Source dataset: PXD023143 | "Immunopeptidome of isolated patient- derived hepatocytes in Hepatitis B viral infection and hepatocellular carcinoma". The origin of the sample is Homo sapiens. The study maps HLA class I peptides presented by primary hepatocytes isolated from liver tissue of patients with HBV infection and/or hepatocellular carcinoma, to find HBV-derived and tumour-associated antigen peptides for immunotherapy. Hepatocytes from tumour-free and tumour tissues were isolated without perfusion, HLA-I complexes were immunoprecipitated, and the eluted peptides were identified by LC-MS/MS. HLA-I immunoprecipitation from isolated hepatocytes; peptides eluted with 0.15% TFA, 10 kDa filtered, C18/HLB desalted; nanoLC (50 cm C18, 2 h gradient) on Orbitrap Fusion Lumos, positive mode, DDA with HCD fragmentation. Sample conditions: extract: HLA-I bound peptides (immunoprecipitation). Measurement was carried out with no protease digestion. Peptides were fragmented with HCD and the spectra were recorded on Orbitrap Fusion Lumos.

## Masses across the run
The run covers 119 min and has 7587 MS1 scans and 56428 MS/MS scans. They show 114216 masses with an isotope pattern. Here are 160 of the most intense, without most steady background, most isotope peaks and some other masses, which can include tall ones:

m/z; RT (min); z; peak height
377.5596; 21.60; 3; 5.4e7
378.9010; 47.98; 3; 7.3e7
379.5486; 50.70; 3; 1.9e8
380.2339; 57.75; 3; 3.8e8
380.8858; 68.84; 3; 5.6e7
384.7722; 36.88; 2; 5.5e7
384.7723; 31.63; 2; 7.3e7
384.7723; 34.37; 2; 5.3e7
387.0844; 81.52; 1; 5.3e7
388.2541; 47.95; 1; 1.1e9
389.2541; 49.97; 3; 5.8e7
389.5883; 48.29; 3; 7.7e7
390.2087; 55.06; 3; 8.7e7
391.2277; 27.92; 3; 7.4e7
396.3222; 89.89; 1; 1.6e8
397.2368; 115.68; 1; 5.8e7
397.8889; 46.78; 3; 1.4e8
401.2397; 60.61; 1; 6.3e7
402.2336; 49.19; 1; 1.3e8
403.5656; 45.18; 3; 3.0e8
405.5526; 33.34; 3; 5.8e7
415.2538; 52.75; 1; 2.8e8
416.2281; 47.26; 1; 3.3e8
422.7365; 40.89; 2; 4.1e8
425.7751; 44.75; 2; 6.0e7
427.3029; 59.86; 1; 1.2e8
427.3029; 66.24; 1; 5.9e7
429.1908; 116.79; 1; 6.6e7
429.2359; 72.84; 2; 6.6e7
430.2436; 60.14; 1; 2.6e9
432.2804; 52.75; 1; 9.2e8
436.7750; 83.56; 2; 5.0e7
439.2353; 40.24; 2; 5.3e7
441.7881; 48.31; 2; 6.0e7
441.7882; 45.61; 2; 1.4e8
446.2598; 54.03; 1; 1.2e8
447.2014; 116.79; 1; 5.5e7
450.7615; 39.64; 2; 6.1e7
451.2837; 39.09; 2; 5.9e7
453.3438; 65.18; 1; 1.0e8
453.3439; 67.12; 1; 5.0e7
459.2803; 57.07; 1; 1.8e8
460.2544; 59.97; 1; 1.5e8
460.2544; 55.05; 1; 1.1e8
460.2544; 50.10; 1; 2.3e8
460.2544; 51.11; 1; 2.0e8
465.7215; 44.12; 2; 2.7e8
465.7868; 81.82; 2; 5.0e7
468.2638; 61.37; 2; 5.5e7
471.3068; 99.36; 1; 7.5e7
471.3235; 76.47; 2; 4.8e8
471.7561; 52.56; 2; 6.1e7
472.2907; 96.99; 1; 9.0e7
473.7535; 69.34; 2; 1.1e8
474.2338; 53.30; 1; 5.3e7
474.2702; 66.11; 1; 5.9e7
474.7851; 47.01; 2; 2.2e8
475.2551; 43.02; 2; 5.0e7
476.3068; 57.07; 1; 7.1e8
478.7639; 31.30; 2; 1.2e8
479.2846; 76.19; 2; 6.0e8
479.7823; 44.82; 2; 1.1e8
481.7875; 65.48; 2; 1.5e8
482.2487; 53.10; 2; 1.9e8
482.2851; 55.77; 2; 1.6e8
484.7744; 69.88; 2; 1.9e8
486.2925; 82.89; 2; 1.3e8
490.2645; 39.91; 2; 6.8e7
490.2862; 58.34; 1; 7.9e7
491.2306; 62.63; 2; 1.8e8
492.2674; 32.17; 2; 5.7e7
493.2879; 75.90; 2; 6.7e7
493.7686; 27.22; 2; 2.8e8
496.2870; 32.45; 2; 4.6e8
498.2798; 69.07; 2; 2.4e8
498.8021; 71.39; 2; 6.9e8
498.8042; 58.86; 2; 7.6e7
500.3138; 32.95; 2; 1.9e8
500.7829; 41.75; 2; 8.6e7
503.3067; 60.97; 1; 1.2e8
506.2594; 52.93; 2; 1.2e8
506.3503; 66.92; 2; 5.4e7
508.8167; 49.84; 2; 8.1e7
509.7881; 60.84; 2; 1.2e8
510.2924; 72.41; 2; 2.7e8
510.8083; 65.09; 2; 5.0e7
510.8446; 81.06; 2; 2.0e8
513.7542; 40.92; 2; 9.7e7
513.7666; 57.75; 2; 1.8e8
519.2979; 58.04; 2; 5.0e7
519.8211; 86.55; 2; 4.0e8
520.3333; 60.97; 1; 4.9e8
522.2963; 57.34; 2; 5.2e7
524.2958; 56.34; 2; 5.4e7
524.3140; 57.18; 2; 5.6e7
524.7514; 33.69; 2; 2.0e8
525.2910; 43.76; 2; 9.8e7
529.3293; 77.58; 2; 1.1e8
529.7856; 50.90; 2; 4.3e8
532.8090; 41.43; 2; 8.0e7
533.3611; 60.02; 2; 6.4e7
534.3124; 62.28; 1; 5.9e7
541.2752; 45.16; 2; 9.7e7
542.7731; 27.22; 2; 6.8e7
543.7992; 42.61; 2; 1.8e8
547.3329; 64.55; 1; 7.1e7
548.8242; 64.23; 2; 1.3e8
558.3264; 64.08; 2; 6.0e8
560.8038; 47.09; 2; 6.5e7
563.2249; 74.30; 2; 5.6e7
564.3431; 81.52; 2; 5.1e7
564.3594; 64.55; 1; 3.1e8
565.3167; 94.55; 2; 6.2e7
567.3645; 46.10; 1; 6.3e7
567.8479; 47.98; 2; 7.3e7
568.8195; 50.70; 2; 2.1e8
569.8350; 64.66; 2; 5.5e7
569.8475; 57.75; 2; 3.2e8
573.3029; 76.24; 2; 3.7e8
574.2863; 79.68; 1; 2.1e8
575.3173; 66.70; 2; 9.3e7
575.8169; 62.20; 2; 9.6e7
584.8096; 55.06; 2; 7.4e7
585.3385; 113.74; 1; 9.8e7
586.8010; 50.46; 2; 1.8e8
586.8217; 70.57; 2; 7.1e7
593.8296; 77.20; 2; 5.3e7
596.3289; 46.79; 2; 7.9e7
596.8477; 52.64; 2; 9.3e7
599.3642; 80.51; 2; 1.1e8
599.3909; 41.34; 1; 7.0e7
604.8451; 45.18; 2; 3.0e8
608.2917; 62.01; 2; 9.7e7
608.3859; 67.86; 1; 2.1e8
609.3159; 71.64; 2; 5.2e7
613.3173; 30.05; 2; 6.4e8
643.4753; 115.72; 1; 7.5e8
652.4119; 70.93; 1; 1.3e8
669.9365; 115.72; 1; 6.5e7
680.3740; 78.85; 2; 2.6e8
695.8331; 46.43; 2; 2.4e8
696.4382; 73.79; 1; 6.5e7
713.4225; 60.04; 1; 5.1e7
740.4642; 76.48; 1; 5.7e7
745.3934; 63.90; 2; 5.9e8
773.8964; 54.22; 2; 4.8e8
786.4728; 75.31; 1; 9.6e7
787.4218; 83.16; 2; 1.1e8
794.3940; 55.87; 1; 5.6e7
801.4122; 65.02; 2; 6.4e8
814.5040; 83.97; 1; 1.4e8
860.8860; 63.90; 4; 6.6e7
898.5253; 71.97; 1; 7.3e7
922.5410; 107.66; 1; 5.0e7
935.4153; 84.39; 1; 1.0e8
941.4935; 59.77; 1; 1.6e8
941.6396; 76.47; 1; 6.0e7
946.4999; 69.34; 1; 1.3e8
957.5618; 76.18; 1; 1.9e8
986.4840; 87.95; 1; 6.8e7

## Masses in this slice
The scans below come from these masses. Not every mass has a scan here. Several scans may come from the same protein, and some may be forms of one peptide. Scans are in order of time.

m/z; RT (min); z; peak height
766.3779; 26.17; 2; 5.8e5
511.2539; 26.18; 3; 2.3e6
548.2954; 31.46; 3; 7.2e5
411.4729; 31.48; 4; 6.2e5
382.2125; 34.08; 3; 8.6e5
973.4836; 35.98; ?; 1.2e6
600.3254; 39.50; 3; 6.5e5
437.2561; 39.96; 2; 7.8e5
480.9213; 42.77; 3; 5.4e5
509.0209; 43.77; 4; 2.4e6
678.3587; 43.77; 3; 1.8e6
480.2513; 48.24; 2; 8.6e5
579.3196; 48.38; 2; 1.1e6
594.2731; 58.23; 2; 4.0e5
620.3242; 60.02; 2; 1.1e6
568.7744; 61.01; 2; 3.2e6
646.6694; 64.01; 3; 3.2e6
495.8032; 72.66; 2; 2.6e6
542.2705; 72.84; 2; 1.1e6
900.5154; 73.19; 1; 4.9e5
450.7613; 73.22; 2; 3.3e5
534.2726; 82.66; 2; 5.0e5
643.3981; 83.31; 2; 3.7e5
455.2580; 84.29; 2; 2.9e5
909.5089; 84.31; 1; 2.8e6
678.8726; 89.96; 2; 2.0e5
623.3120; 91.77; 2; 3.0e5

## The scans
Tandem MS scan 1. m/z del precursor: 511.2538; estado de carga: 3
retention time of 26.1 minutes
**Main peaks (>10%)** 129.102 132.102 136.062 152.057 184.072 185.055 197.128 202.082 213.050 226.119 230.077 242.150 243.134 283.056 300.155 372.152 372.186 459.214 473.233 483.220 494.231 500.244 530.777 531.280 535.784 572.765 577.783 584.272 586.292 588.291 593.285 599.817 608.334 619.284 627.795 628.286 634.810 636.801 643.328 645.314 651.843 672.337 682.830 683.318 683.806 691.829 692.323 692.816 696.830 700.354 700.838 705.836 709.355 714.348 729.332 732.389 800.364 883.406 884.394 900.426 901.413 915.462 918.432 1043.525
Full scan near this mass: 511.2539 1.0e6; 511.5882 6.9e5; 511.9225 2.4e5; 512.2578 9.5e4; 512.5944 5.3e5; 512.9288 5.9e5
Proposed sequence: NDSQRQATKDAGQI
Reliability: 99%
Other possibilities: none
Source protein: Stress-70 protein, mitochondrial (HSPA9, P38646)
Peak assignments: 132.10 = y1 | 202.08 = a2 | 213.05 = b2-NH3 | 230.08 = b2 | 242.15 = y2-H2O | 243.13 = y2-NH3 | 300.16 = y3-NH3 | 372.15 = internal-DAGQ | 372.19 = internal-KDAG | 535.78 = y10-NH3 2+ | 572.77 = b10 2+ | 599.82 = y11-NH3 2+ | 627.80 = b12-H2O 2+ | 628.29 = b12-NH3 2+ | 636.80 = b12 2+ | 643.33 = y12-NH3 2+ | 651.84 = y12 2+ | 691.83 = b13-H2O 2+ | 692.32 = b13-NH3 2+ | 700.35 = y13-H2O 2+ | 709.36 = y13 2+ | 729.33 = b6 | 732.39 = y7 | 800.36 = b7 | 883.41 = b8-H2O | 884.39 = b8-NH3 | 901.41 = b8

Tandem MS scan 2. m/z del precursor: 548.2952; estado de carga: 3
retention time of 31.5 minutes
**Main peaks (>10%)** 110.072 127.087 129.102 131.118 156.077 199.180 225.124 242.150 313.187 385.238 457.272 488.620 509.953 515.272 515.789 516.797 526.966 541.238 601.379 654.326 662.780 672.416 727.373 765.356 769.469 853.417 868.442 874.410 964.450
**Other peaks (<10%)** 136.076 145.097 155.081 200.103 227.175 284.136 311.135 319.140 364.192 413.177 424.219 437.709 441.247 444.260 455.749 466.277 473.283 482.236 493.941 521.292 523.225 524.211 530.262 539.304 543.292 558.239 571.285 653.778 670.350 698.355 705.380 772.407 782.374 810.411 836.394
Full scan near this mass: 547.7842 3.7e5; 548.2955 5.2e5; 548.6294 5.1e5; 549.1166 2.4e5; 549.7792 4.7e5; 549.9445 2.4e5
Proposed sequence: DGERLVGM[+15.9949]PAKRQAV
Reliability: 99%
Other possibilities: none
Source protein: Stress-70 protein, mitochondrial (HSPA9, P38646)
Peak assignments: 364.19 = b7 2+ | 385.24 = y7 2+ | 437.71 = b8 2+ | 473.28 = y4 | 509.95 = y14 3+ | 526.97 = prec-CH4SO 3+ | 543.29 = a5 | 571.29 = b5 | 601.38 = y5 | 670.35 = b6 | 672.42 = y6 | 727.37 = b7 | 769.47 = y7 | 810.41 = b8-CH4SO | 874.41 = b8
Probable co-eluting peptide: LQAQIQEQH/2 at m/z 547.78, with 156.08 = y1 | 242.15 = b2 | 284.14 = y2 | 313.19 = b3 | 413.18 = y3 | 441.25 = b4 | 541.24 = y4 | 654.33 = y5 | 853.42 = y7

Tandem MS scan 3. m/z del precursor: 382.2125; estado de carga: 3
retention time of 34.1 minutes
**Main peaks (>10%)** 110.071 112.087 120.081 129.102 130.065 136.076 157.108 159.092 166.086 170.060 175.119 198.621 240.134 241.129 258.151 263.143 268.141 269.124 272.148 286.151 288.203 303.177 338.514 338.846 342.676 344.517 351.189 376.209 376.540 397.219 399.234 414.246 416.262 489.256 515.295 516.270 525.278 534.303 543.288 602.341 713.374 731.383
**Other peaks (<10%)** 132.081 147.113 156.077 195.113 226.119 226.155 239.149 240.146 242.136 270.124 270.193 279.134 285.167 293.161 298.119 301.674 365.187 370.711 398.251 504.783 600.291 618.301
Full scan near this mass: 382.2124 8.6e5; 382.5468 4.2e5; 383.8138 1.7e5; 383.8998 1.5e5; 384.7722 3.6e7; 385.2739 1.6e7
Proposed sequence: REKEWQRL
Reliability: 99%
Other possibilities: none
Source protein: Aminoacylase-1 (ACY1, Q03154)
Peak assignments: 112.09 = immonium R-NH3 | 159.09 = immonium W | 198.62 = b3-H2O 2+ | 263.14 = b4-H2O 2+ | 268.14 = b2-H2O | 269.12 = b2-NH3 | 270.19 = y2-H2O | 272.15 = b4 2+ | 285.17 = internal-QR | 286.15 = b2 | 288.20 = y2 | 293.16 = y4-NH3 2+ | 301.67 = y4 2+ | 365.19 = b5 2+ | 376.21 = prec-H2O 3+ | 376.54 = prec-NH3 3+ | 397.22 = b3-NH3 | 398.25 = y3-H2O | 399.23 = y3-NH3 | 414.25 = b3 | 416.26 = y3 | 515.30 = a4 | 525.28 = b4-H2O | 543.29 = b4 | 600.29 = internal-EWQR | 602.34 = y4 | 713.37 = y5-H2O | 731.38 = y5

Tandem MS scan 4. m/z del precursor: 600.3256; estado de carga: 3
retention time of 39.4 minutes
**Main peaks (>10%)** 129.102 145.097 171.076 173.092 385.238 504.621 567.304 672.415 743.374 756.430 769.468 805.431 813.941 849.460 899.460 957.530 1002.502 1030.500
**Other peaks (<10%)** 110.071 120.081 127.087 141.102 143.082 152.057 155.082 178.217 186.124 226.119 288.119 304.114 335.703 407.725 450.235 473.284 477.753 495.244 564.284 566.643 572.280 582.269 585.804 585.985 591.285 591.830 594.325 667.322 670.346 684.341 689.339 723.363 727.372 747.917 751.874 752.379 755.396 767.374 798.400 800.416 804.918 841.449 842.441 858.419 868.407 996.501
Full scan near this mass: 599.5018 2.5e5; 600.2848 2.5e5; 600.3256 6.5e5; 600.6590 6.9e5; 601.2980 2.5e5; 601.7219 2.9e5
Against scan 2, the neutral mass is about 156.09 Da heavier. The peaks in common include scan 2's y4, y6, y7 and y7 2+. Shifted by that mass: that scan's b8 to 1030.50 (b10 here).
Proposed sequence: TADGERLVGMPAKRQAV
Reliability: 99%
Other possibilities: none
Source protein: Stress-70 protein, mitochondrial (HSPA9, P38646)
Peak assignments: 145.10 = a2 | 155.08 = b2-H2O | 173.09 = b2 | 288.12 = b3 | 385.24 = y7 2+ | 450.24 = b9 2+ | 473.28 = y4 | 504.62 = y14 3+ | 564.28 = b11 2+ | 566.64 = y16 3+ | 591.29 = b12-NH3 2+ | 594.33 = prec-H2O 3+ | 672.42 = y6 | 743.37 = b7 | 747.92 = y14-NH3 2+ | 756.43 = y14 2+ | 769.47 = y7 | 805.43 = y15-NH3 2+ | 813.94 = y15 2+ | 841.45 = b16 2+ | 842.44 = b8 | 849.46 = y16 2+ | 899.46 = b9 | 957.53 = y9 | 1002.50 = a10 | 1030.50 = b10

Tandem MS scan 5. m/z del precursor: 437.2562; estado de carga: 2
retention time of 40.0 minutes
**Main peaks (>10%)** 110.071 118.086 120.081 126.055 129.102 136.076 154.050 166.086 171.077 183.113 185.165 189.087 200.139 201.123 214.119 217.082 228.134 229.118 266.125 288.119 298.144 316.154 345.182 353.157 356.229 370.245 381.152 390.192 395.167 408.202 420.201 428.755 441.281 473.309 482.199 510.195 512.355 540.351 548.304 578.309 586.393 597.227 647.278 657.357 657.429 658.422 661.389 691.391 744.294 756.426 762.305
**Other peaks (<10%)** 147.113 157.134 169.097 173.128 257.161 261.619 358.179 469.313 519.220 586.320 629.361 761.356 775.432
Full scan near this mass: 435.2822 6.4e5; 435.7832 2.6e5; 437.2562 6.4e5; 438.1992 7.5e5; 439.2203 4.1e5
Proposed sequence: SEAIKGAVV
Reliability: 99%
Other possibilities: none
Source protein: Stress-70 protein, mitochondrial (HSPA9, P38646)
Peak assignments: 118.09 = y1 | 189.09 = a2 | 217.08 = b2 | 228.13 = internal-GAV | 257.16 = internal-KGA | 288.12 = b3 | 356.23 = internal-KGAV | 370.25 = internal-AIKG | 473.31 = y5 | 586.32 = b6 | 586.39 = y6 | 629.36 = a7 | 657.36 = b7 | 657.43 = y7 | 756.43 = b8

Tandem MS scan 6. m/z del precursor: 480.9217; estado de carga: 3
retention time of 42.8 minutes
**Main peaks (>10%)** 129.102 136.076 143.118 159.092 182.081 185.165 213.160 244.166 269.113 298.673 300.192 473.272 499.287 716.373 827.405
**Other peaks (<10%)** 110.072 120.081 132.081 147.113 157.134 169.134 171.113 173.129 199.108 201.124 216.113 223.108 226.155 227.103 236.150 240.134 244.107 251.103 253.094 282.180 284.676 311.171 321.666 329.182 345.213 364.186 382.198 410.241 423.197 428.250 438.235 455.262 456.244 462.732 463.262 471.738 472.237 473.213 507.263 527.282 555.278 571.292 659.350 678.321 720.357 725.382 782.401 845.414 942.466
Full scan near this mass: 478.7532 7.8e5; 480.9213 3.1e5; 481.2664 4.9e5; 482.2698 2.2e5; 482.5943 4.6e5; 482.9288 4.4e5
Proposed sequence: GLKEAPEGWQTPK
Reliability: 99%
Other possibilities: none
Source protein: Small ribosomal subunit protein mS38 (AURKAIP1, Q9NWT8)
Peak assignments: 129.10 = y1-H2O | 143.12 = a2 | 147.11 = y1 | 159.09 = immonium W | 171.11 = b2 | 226.16 = y2-H2O | 244.17 = y2 | 282.18 = b3-NH3 | 298.67 = b6 2+ | 311.17 = internal-KEA-H2O | 321.67 = y5-NH3 2+ | 329.18 = internal-KEA | 345.21 = y3 | 410.24 = b4-H2O | 428.25 = b4 | 455.26 = y4-H2O | 456.24 = y4-NH3 | 462.73 = y8-H2O 2+ | 471.74 = y8 2+ | 472.24 = y8 2+ M+1 | 473.21 = internal-GWQT | 473.27 = y4 | 499.29 = b5 | 659.35 = y5 | 716.37 = y6 | 725.38 = b7 | 782.40 = b8 | 827.41 = y7-H2O | 845.41 = y7 | 942.47 = y8

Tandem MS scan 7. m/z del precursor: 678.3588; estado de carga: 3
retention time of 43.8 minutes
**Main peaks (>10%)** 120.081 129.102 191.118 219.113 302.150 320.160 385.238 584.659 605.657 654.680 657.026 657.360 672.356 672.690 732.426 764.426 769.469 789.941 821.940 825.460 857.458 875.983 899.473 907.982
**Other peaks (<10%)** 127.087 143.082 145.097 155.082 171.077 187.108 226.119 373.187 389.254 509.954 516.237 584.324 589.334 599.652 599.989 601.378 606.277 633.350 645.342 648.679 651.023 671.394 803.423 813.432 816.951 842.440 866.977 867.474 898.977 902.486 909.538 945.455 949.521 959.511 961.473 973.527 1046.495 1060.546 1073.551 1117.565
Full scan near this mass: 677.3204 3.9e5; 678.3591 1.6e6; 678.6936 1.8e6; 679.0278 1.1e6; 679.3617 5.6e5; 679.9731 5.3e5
Compared with scan 2, the neutral mass is about 390.19 Da heavier. Shared peaks include scan 2's y5, y7 and y7 2+. Moved by the same mass: that scan's b5 to 961.47 (b9 here), b6 to 1060.55 (b10 here), b7 to 1117.57 (b11 here).
Proposed sequence: AFTADGERLVGM[+15.9949]PAKRQAV
Reliability: 99%
Other possibilities: none
Source protein: Stress-70 protein, mitochondrial (HSPA9, P38646)
Peak assignments: 120.08 = immonium F | 191.12 = a2 | 219.11 = b2 | 302.15 = b3-H2O | 320.16 = b3 | 373.19 = b4-H2O | 385.24 = y7 2+ | 601.38 = y5 | 605.66 = y17 3+ | 654.68 = y18 3+ | 657.03 = prec-CH4SO 3+ | 657.36 = prec-CH4SO 3+ M+1 | 671.39 = y12 2+ | 672.36 = prec-H2O 3+ | 672.69 = prec-NH3 3+ | 732.43 = y14-CH4SO 2+ | 764.43 = y14 2+ | 769.47 = y7 | 789.94 = y15-CH4SO 2+ | 813.43 = y15-NH3 2+ | 821.94 = y15 2+ | 825.46 = y16-CH4SO 2+ | 857.46 = y16 2+ | 875.98 = y17-CH4SO 2+ | 898.98 = y17-H2O 2+ | 899.47 = y8-NH3 | 907.98 = y17 2+ | 961.47 = b9 | 973.53 = y9 | 1060.55 = b10 | 1117.57 = b11

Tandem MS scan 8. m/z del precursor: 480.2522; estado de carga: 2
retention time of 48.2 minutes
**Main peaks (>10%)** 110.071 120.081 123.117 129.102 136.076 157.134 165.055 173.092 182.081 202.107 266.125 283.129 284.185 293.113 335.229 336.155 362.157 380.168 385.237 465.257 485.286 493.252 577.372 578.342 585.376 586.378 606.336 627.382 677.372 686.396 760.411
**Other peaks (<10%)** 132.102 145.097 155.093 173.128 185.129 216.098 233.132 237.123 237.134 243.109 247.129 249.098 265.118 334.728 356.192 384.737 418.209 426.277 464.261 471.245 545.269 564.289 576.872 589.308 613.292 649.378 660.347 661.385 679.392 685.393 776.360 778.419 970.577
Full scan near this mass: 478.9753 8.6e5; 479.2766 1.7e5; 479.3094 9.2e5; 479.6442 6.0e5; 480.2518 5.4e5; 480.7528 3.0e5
Proposed sequence: HQNLIATY
Reliability: 99%
Other possibilities: none
Source protein: WD40 repeat-containing protein SMU1 (SMU1, Q2TAY7)
Peak assignments: 110.07 = immonium H | 136.08 = immonium Y | 145.10 = internal-AT-CO | 157.13 = internal-IA-CO | 173.09 = internal-AT | 182.08 = y1 | 185.13 = internal-IA | 243.11 = internal-QN | 247.13 = b4 2+ | 249.10 = b2-NH3 | 265.12 = y2-H2O | 266.13 = b2 | 283.13 = y2 | 336.16 = y3-H2O | 356.19 = internal-QNL | 362.16 = b3-H2O | 380.17 = b3 | 465.26 = a4 | 471.25 = prec-H2O 2+ | 493.25 = b4 | 578.34 = a5 | 589.31 = b5-NH3 | 606.34 = b5 | 649.38 = a6 | 660.35 = b6-NH3 | 677.37 = b6 | 760.41 = b7-H2O | 778.42 = b7

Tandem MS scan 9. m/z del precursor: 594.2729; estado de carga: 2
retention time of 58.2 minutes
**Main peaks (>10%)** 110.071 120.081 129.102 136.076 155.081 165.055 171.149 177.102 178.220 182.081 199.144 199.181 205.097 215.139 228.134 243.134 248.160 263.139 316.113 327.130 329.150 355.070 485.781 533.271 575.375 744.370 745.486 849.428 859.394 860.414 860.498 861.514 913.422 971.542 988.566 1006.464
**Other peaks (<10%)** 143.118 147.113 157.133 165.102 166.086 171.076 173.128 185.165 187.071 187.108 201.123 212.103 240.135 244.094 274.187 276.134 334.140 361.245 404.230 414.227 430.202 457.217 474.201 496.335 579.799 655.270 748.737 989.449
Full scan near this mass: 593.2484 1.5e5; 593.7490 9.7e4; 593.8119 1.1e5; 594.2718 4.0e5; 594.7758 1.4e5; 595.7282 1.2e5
Proposed sequence: KQFEPNDFY
Reliability: 99%
Other possibilities: none
Source protein: Activity-dependent neuroprotector homeobox protein (ADNP, Q9H2P0)
Peak assignments: 120.08 = immonium F | 136.08 = immonium Y | 182.08 = y1 | 240.14 = b2-NH3 | 327.13 = internal-PND | 329.15 = y2 | 404.23 = b3 | 430.20 = b7 2+ | 474.20 = internal-PNDF | 533.27 = b4 | 655.27 = y5 | 744.37 = b6 | 859.39 = b7 | 1006.46 = b8
Probable co-eluting peptide: VVQDGITLITK/2 at m/z 593.86, with 147.11 = y1 | 199.14 = b2 | 248.16 = y2 | 361.25 = y3 | 575.38 = y5 | 745.49 = y7 | 988.57 = y9

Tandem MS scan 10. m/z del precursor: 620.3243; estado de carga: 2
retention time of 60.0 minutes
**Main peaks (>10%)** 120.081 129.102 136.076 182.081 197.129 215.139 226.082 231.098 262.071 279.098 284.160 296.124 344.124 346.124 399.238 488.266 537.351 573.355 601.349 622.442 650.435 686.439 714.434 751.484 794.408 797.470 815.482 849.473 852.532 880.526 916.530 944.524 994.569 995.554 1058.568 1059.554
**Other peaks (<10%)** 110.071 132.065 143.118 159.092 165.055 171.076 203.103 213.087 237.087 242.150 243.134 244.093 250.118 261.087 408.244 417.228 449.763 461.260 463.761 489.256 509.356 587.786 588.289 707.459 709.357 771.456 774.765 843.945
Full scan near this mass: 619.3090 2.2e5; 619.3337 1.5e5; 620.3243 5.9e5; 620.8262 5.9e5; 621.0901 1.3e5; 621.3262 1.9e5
Proposed sequence: RM[+15.9949]IAILTENY
Reliability: 99%
Other possibilities: none
Source protein: Threonine--tRNA ligase 1, cytoplasmic (TARS1, P26639)
Peak assignments: 136.08 = immonium Y | 182.08 = y1 | 197.13 = internal-LT-H2O | 203.10 = internal-TE-CO | 213.09 = internal-TE-H2O | 215.14 = internal-LT | 226.08 = internal-EN-H2O | 231.10 = internal-TE | 244.09 = internal-EN | 279.10 = y2-NH3 | 296.12 = y2 | 399.24 = b7-H2O 2+ | 408.24 = b7 2+ | 417.23 = b3 | 463.76 = b8-H2O 2+ | 488.27 = b4 | 537.35 = b5-CH4SO | 573.36 = a5 | 601.35 = b5 | 650.44 = b6-CH4SO | 686.44 = a6 | 714.43 = b6 | 751.48 = b7-CH4SO | 797.47 = b7-H2O | 815.48 = b7 | 880.53 = b8-CH4SO | 916.53 = a8 | 944.52 = b8 | 994.57 = b9-CH4SO | 1058.57 = b9

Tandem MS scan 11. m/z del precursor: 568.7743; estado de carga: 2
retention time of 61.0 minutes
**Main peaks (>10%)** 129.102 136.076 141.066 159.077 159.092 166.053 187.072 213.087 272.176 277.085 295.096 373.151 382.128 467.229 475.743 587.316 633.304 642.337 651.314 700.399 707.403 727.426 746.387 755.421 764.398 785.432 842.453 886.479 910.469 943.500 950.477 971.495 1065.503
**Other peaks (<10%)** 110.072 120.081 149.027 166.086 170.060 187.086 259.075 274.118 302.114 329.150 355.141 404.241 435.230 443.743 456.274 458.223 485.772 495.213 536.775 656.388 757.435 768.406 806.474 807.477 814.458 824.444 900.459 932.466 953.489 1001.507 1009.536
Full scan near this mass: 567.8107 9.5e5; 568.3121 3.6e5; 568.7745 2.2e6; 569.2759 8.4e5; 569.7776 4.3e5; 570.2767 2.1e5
Proposed sequence: ADWIRISEM[+15.9949]
Reliability: 99%
Other possibilities: none
Source protein: tRNA-dihydrouridine(47) synthase [NAD(P)(+)]-like (DUS3L, Q96G46)
Peak assignments: 159.08 = a2 | 159.09 = immonium W | 166.05 = y1 | 187.07 = b2 | 274.12 = internal-DW-CO | 277.09 = y2-H2O | 295.10 = y2 | 302.11 = internal-DW | 355.14 = b3-H2O | 373.15 = b3 | 382.13 = y3 | 443.74 = y7-CH4SO 2+ | 456.27 = internal-WIR | 467.23 = y7-NH3 2+ | 475.74 = y7 2+ | 495.21 = y4 | 536.78 = prec-CH4SO 2+ | 587.32 = y5-CH4SO | 633.30 = y5-H2O | 642.34 = b5 | 651.31 = y5 | 700.40 = y6-CH4SO | 727.43 = a6 | 746.39 = y6-H2O | 755.42 = b6 | 764.40 = y6 | 814.46 = a7 | 824.44 = b7-H2O | 842.45 = b7 | 886.48 = y7-CH4SO | 932.47 = y7-H2O | 943.50 = a8 | 950.48 = y7 | 953.49 = b8-H2O | 971.50 = b8 | 1001.51 = y8-CH4SO | 1065.50 = y8

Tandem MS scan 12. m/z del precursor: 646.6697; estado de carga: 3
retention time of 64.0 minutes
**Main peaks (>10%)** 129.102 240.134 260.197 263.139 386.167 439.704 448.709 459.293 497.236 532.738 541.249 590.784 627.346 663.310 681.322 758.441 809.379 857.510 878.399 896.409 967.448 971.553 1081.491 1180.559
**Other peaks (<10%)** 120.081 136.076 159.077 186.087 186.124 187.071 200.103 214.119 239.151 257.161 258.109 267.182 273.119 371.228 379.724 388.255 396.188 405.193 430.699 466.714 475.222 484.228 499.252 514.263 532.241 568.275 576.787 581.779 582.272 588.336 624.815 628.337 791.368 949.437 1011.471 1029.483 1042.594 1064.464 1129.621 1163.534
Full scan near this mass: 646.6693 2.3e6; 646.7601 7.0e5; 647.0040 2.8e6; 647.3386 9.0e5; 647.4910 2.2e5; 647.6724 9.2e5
Proposed sequence: no confident match

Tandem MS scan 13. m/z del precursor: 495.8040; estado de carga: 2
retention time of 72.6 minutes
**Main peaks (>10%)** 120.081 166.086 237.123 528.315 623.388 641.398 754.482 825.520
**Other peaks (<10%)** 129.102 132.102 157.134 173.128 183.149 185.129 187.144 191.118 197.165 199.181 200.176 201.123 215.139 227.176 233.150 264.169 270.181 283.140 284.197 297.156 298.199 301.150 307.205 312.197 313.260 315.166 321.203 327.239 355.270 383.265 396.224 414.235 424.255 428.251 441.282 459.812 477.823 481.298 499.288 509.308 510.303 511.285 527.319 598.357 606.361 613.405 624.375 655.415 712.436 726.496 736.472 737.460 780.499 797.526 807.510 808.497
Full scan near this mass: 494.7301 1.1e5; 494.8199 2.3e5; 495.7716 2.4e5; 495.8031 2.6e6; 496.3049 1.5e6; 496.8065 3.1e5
Proposed sequence: KVVNSILAF
Reliability: 99%
Other possibilities: none
Source protein: Aminoacylase-1 (ACY1, Q03154)
Peak assignments: 120.08 = immonium F | 157.13 = internal-LA-CO | 166.09 = y1 | 173.13 = internal-SI-CO | 185.13 = internal-LA | 199.18 = internal-IL-CO | 200.18 = a2 | 201.12 = internal-SI | 227.18 = internal-IL | 237.12 = y2 | 283.14 = internal-VNS-H2O | 297.16 = internal-NSI-H2O | 301.15 = internal-VNS | 312.20 = b6-H2O 2+ | 315.17 = internal-NSI | 321.20 = b6 2+ | 327.24 = b3 | 414.24 = internal-VNSI | 424.26 = b4-NH3 | 428.25 = internal-NSIL | 441.28 = b4 | 510.30 = b5-H2O | 511.29 = b5-NH3 | 528.32 = b5 | 613.41 = a6 | 623.39 = b6-H2O | 624.38 = b6-NH3 | 641.40 = b6 | 736.47 = b7-H2O | 737.46 = b7-NH3 | 754.48 = b7 | 797.53 = a8 | 807.51 = b8-H2O | 808.50 = b8-NH3 | 825.52 = b8

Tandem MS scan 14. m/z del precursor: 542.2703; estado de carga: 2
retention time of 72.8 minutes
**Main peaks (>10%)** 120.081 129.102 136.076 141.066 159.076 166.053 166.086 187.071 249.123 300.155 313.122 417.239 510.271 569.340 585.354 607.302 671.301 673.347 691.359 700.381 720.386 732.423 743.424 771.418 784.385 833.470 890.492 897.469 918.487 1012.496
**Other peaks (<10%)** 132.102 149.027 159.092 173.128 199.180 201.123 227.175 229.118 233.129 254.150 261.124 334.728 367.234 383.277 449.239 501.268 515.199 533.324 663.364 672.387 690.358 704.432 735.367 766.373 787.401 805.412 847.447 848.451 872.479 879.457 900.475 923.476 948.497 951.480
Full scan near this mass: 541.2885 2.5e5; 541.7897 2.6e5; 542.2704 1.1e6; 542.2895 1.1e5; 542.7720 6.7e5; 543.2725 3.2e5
Proposed sequence: ADLIRMAFM[+15.9949]
Reliability: 99%
Other possibilities: none
Source protein: HEAT repeat-containing protein 5A (HEATR5A, Q86XA9)
Peak assignments: 120.08 = immonium F | 159.08 = a2 | 166.05 = y1 | 187.07 = b2 | 199.18 = internal-LI-CO | 201.12 = internal-DL-CO | 227.18 = internal-LI | 229.12 = internal-DL | 249.12 = y2-CH4SO | 300.16 = b3 | 313.12 = y2 | 383.28 = internal-LIR | 417.24 = y7-CH4SO 2+ | 449.24 = y7 2+ | 510.27 = prec-CH4SO 2+ | 515.20 = y4 | 569.34 = b5 | 607.30 = y5-CH4SO | 671.30 = y5 | 672.39 = a6 | 700.38 = b6 | 720.39 = y6-CH4SO | 743.42 = a7 | 771.42 = b7 | 784.39 = y6 | 833.47 = y7-CH4SO | 890.49 = a8 | 897.47 = y7 | 900.48 = b8-H2O | 918.49 = b8 | 948.50 = y8-CH4SO | 1012.50 = y8

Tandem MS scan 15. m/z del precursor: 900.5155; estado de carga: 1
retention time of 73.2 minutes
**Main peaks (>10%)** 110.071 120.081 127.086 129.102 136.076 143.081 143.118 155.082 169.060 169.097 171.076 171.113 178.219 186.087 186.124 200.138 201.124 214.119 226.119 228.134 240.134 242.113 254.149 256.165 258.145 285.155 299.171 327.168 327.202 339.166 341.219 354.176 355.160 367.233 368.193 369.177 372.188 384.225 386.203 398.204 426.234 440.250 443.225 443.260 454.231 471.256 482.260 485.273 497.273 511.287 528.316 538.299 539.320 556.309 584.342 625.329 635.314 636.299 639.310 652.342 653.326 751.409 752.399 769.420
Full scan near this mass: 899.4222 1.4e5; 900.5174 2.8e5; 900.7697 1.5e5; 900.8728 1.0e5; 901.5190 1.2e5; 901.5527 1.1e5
Proposed sequence: GQISGLNVL
Reliability: 99%
Other possibilities: none
Source protein: Stress-70 protein, mitochondrial (HSPA9, P38646)
Peak assignments: 186.09 = b2 | 240.13 = internal-ISG-H2O | 258.15 = internal-ISG | 285.16 = internal-GLN | 299.17 = b3 | 327.20 = y3-H2O | 368.19 = b4-H2O | 369.18 = b4-NH3 | 372.19 = internal-SGLN | 384.23 = internal-GLNV | 386.20 = b4 | 443.23 = b5 | 528.32 = a6 | 538.30 = b6-H2O | 556.31 = b6 | 584.34 = y6-H2O | 652.34 = b7-H2O | 653.33 = b7-NH3 | 751.41 = b8-H2O | 752.40 = b8-NH3 | 769.42 = b8

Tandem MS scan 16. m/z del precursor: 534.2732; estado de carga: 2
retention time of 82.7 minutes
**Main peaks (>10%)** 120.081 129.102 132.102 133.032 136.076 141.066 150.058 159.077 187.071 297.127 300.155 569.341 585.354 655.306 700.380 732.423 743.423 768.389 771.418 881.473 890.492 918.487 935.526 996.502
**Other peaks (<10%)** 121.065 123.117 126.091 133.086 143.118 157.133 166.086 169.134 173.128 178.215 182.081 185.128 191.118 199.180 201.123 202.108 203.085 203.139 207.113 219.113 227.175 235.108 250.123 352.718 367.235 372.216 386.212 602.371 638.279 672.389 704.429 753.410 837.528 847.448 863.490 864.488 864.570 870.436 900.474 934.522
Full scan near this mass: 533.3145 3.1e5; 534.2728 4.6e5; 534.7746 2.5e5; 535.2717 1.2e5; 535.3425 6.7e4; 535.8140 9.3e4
Compared with scan 14, the neutral mass is about 15.99 Da lighter. Shared peaks include that scan's b2, b3, b5, b6, b7 and b8. Moved by the same mass: scan 14's y1 to 150.06, y2 to 297.13, y5 to 655.31, y6 to 768.39, y7 to 881.47.
Proposed sequence: ADLIRMAFM
Reliability: 99%
Other possibilities: none
Source protein: HEAT repeat-containing protein 5A (HEATR5A, Q86XA9)
Peak assignments: 120.08 = immonium F | 150.06 = y1 | 159.08 = a2 | 187.07 = b2 | 191.12 = internal-AF-CO | 199.18 = internal-LI-CO | 203.09 = internal-MA | 219.11 = internal-AF | 227.18 = internal-LI | 297.13 = y2 | 300.16 = b3 | 386.21 = b7 2+ | 569.34 = b5 | 638.28 = y5-NH3 | 655.31 = y5 | 672.39 = a6 | 700.38 = b6 | 743.42 = a7 | 753.41 = b7-H2O | 768.39 = y6 | 771.42 = b7 | 881.47 = y7 | 890.49 = a8 | 900.47 = b8-H2O | 918.49 = b8 | 996.50 = y8

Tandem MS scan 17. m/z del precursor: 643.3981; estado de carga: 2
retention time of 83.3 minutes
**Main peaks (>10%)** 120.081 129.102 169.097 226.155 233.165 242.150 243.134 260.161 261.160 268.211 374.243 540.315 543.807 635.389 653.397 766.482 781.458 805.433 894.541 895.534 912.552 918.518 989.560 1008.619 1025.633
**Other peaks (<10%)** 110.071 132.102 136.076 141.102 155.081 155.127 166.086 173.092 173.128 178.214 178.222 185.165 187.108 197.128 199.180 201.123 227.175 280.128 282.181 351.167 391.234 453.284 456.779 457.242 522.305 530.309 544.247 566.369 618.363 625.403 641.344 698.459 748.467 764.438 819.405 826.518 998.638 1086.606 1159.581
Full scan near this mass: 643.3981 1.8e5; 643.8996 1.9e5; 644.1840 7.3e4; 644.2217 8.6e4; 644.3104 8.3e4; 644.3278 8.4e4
Proposed sequence: FLLPKVQSIQL
Reliability: 99%
Other possibilities: none
Source protein: Transmembrane protein 131-like (TMEM131L, A2VDJ0)
Peak assignments: 120.08 = immonium F | 132.10 = y1 | 173.13 = internal-SI-CO | 199.18 = internal-LL-CO | 201.12 = internal-SI | 226.16 = internal-PK | 227.18 = internal-LL | 233.17 = a2 | 242.15 = y2-H2O | 243.13 = y2-NH3 | 260.16 = y2 | 261.16 = b2 | 374.24 = b3 | 453.28 = b4-H2O | 456.78 = y8 2+ | 457.24 = internal-QSIQ | 540.32 = internal-PKVQS | 653.40 = internal-PKVQSI | 698.46 = b6 | 826.52 = b7 | 894.54 = y8-H2O | 895.53 = b8-H2O | 912.55 = y8 | 1008.62 = b9-H2O | 1025.63 = y9

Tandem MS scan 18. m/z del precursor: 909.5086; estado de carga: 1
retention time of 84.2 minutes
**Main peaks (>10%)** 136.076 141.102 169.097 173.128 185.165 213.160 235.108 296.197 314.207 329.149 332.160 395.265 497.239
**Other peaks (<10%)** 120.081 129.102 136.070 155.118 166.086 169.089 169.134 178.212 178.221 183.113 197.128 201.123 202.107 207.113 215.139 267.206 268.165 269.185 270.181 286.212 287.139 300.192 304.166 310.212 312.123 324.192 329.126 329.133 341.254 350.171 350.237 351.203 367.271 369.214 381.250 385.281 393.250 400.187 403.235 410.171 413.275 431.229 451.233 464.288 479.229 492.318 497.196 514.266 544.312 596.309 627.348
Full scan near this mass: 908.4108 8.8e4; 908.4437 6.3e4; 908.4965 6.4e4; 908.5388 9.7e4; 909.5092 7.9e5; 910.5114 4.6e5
Proposed sequence: VITVPAYF
Reliability: 95%
Other possibilities: none
Source protein: Stress-70 protein, mitochondrial (HSPA9, P38646) (or a close relative)
Peak assignments: 120.08 = immonium F | 136.08 = immonium Y | 141.10 = internal-PA-CO | 166.09 = y1 | 169.10 = internal-PA | 169.13 = internal-VP-CO | 173.13 = internal-TV-CO | 183.11 = internal-TV-H2O | 185.17 = a2 | 197.13 = internal-VP | 201.12 = internal-TV | 207.11 = internal-AY-CO | 213.16 = b2 | 215.14 = internal-IT | 235.11 = internal-AY | 268.17 = internal-VPA | 286.21 = a3 | 314.21 = b3 | 329.15 = y2 | 332.16 = internal-PAY | 369.21 = internal-TVPA | 385.28 = a4 | 395.27 = b4-H2O | 400.19 = y3 | 413.28 = b4 | 431.23 = internal-VPAY | 479.23 = y4-H2O | 492.32 = b5-H2O | 497.24 = y4 | 596.31 = y5

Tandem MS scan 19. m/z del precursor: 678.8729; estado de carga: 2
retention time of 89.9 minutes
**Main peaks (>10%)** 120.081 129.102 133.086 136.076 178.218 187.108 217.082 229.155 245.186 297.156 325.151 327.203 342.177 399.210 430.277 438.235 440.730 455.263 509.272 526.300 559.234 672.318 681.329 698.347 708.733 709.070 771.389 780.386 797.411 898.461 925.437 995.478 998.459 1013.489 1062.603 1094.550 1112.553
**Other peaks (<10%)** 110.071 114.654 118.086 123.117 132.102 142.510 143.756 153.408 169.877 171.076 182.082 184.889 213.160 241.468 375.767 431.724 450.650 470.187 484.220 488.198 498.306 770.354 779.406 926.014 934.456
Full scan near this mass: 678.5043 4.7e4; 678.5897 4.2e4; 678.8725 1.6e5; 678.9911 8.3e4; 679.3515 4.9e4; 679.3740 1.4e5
Proposed sequence: QGGVLAGDVTDVLL
Reliability: 99%
Other possibilities: none
Source protein: Stress-70 protein, mitochondrial (HSPA9, P38646)
Peak assignments: 132.10 = y1 | 213.16 = internal-VL | 217.08 = internal-TD | 245.19 = y2 | 325.15 = b4-NH3 | 327.20 = internal-GGVL | 342.18 = b4 | 438.24 = b5-NH3 | 455.26 = b5 | 498.31 = a6 | 509.27 = b6-NH3 | 526.30 = b6 | 681.33 = b8-NH3 | 698.35 = b8 | 779.41 = b9-H2O | 780.39 = b9-NH3 | 797.41 = b9 | 898.46 = b10 | 995.48 = b11-H2O | 1013.49 = b11 | 1094.55 = b12-H2O | 1112.55 = b12

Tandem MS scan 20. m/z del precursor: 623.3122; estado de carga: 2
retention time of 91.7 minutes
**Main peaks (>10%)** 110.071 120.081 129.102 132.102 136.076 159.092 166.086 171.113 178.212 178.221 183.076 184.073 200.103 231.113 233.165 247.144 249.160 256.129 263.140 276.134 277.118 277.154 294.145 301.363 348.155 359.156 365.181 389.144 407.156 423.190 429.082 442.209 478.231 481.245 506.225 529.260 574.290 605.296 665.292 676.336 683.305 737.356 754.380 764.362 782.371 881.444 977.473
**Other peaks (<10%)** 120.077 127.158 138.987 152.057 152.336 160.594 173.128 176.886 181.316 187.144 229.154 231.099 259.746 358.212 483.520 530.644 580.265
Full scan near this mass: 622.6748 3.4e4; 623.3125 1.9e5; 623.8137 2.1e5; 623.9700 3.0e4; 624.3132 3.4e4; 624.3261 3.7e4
Proposed sequence: YLFGSDVVAQF
Reliability: 99%
Other possibilities: none
Source protein: Serine/threonine-protein phosphatase 4 catalytic subunit (PPP4C, P60510)
Peak assignments: 120.08 = immonium F | 136.08 = immonium Y | 166.09 = y1 | 171.11 = internal-VA | 200.10 = internal-AQ | 249.16 = a2 | 276.13 = y2-H2O | 277.12 = y2-NH3 | 277.15 = b2 | 294.15 = y2 | 348.16 = y3-NH3 | 359.16 = internal-GSDV | 365.18 = y3 | 407.16 = internal-FGSD | 481.25 = b4 | 665.29 = b6-H2O | 683.31 = b6 | 754.38 = a7 | 764.36 = b7-H2O | 782.37 = b7 | 881.44 = b8

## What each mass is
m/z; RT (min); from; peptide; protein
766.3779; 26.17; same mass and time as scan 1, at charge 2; NDSQRQATKDAGQI; HSPA9
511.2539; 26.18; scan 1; NDSQRQATKDAGQI; HSPA9
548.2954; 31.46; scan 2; DGERLVGM[+15.9949]PAKRQAV; HSPA9
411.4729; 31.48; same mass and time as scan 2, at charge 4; DGERLVGM[+15.9949]PAKRQAV; HSPA9
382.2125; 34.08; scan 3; REKEWQRL; ACY1
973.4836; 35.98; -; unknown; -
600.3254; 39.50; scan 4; TADGERLVGMPAKRQAV; HSPA9
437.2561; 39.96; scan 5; SEAIKGAVV; HSPA9
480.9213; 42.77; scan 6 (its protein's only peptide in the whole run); GLKEAPEGWQTPK; AURKAIP1 (rests on one peptide)
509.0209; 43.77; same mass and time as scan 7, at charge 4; AFTADGERLVGM[+15.9949]PAKRQAV; HSPA9
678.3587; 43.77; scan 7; AFTADGERLVGM[+15.9949]PAKRQAV; HSPA9
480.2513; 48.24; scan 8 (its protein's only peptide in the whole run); HQNLIATY; SMU1 (rests on one peptide)
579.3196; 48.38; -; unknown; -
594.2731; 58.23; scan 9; KQFEPNDFY; ADNP
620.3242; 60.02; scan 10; RM[+15.9949]IAILTENY; TARS1
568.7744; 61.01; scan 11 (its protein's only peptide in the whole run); ADWIRISEM[+15.9949]; DUS3L (rests on one peptide)
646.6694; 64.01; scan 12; unknown; -
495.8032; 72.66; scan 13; KVVNSILAF; ACY1
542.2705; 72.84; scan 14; ADLIRMAFM[+15.9949]; HEATR5A
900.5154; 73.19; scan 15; GQISGLNVL; HSPA9
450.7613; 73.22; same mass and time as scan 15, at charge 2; GQISGLNVL; HSPA9
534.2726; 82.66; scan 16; ADLIRMAFM; HEATR5A
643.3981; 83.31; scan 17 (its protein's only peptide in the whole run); FLLPKVQSIQL; TMEM131L (rests on one peptide)
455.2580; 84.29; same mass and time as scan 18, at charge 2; VITVPAYF; HSPA9 (or a close relative)
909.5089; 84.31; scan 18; VITVPAYF; HSPA9 (or a close relative)
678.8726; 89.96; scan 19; QGGVLAGDVTDVLL; HSPA9
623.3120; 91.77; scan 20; YLFGSDVVAQF; PPP4C

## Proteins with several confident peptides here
- Scans 1, 2, 4, 5, 7, 15, 18 and 19: 8 peptides of Stress-70 protein, mitochondrial (HSPA9, P38646). These scans cover residues 48-56, 92-110, 190-217 and 424-437 of its 679 residues. 1 of the peptides could also come from a close relative.
- Scans 3 and 13: 2 peptides of Aminoacylase-1 (ACY1, Q03154). These scans cover residues 221-237 of its 408 residues.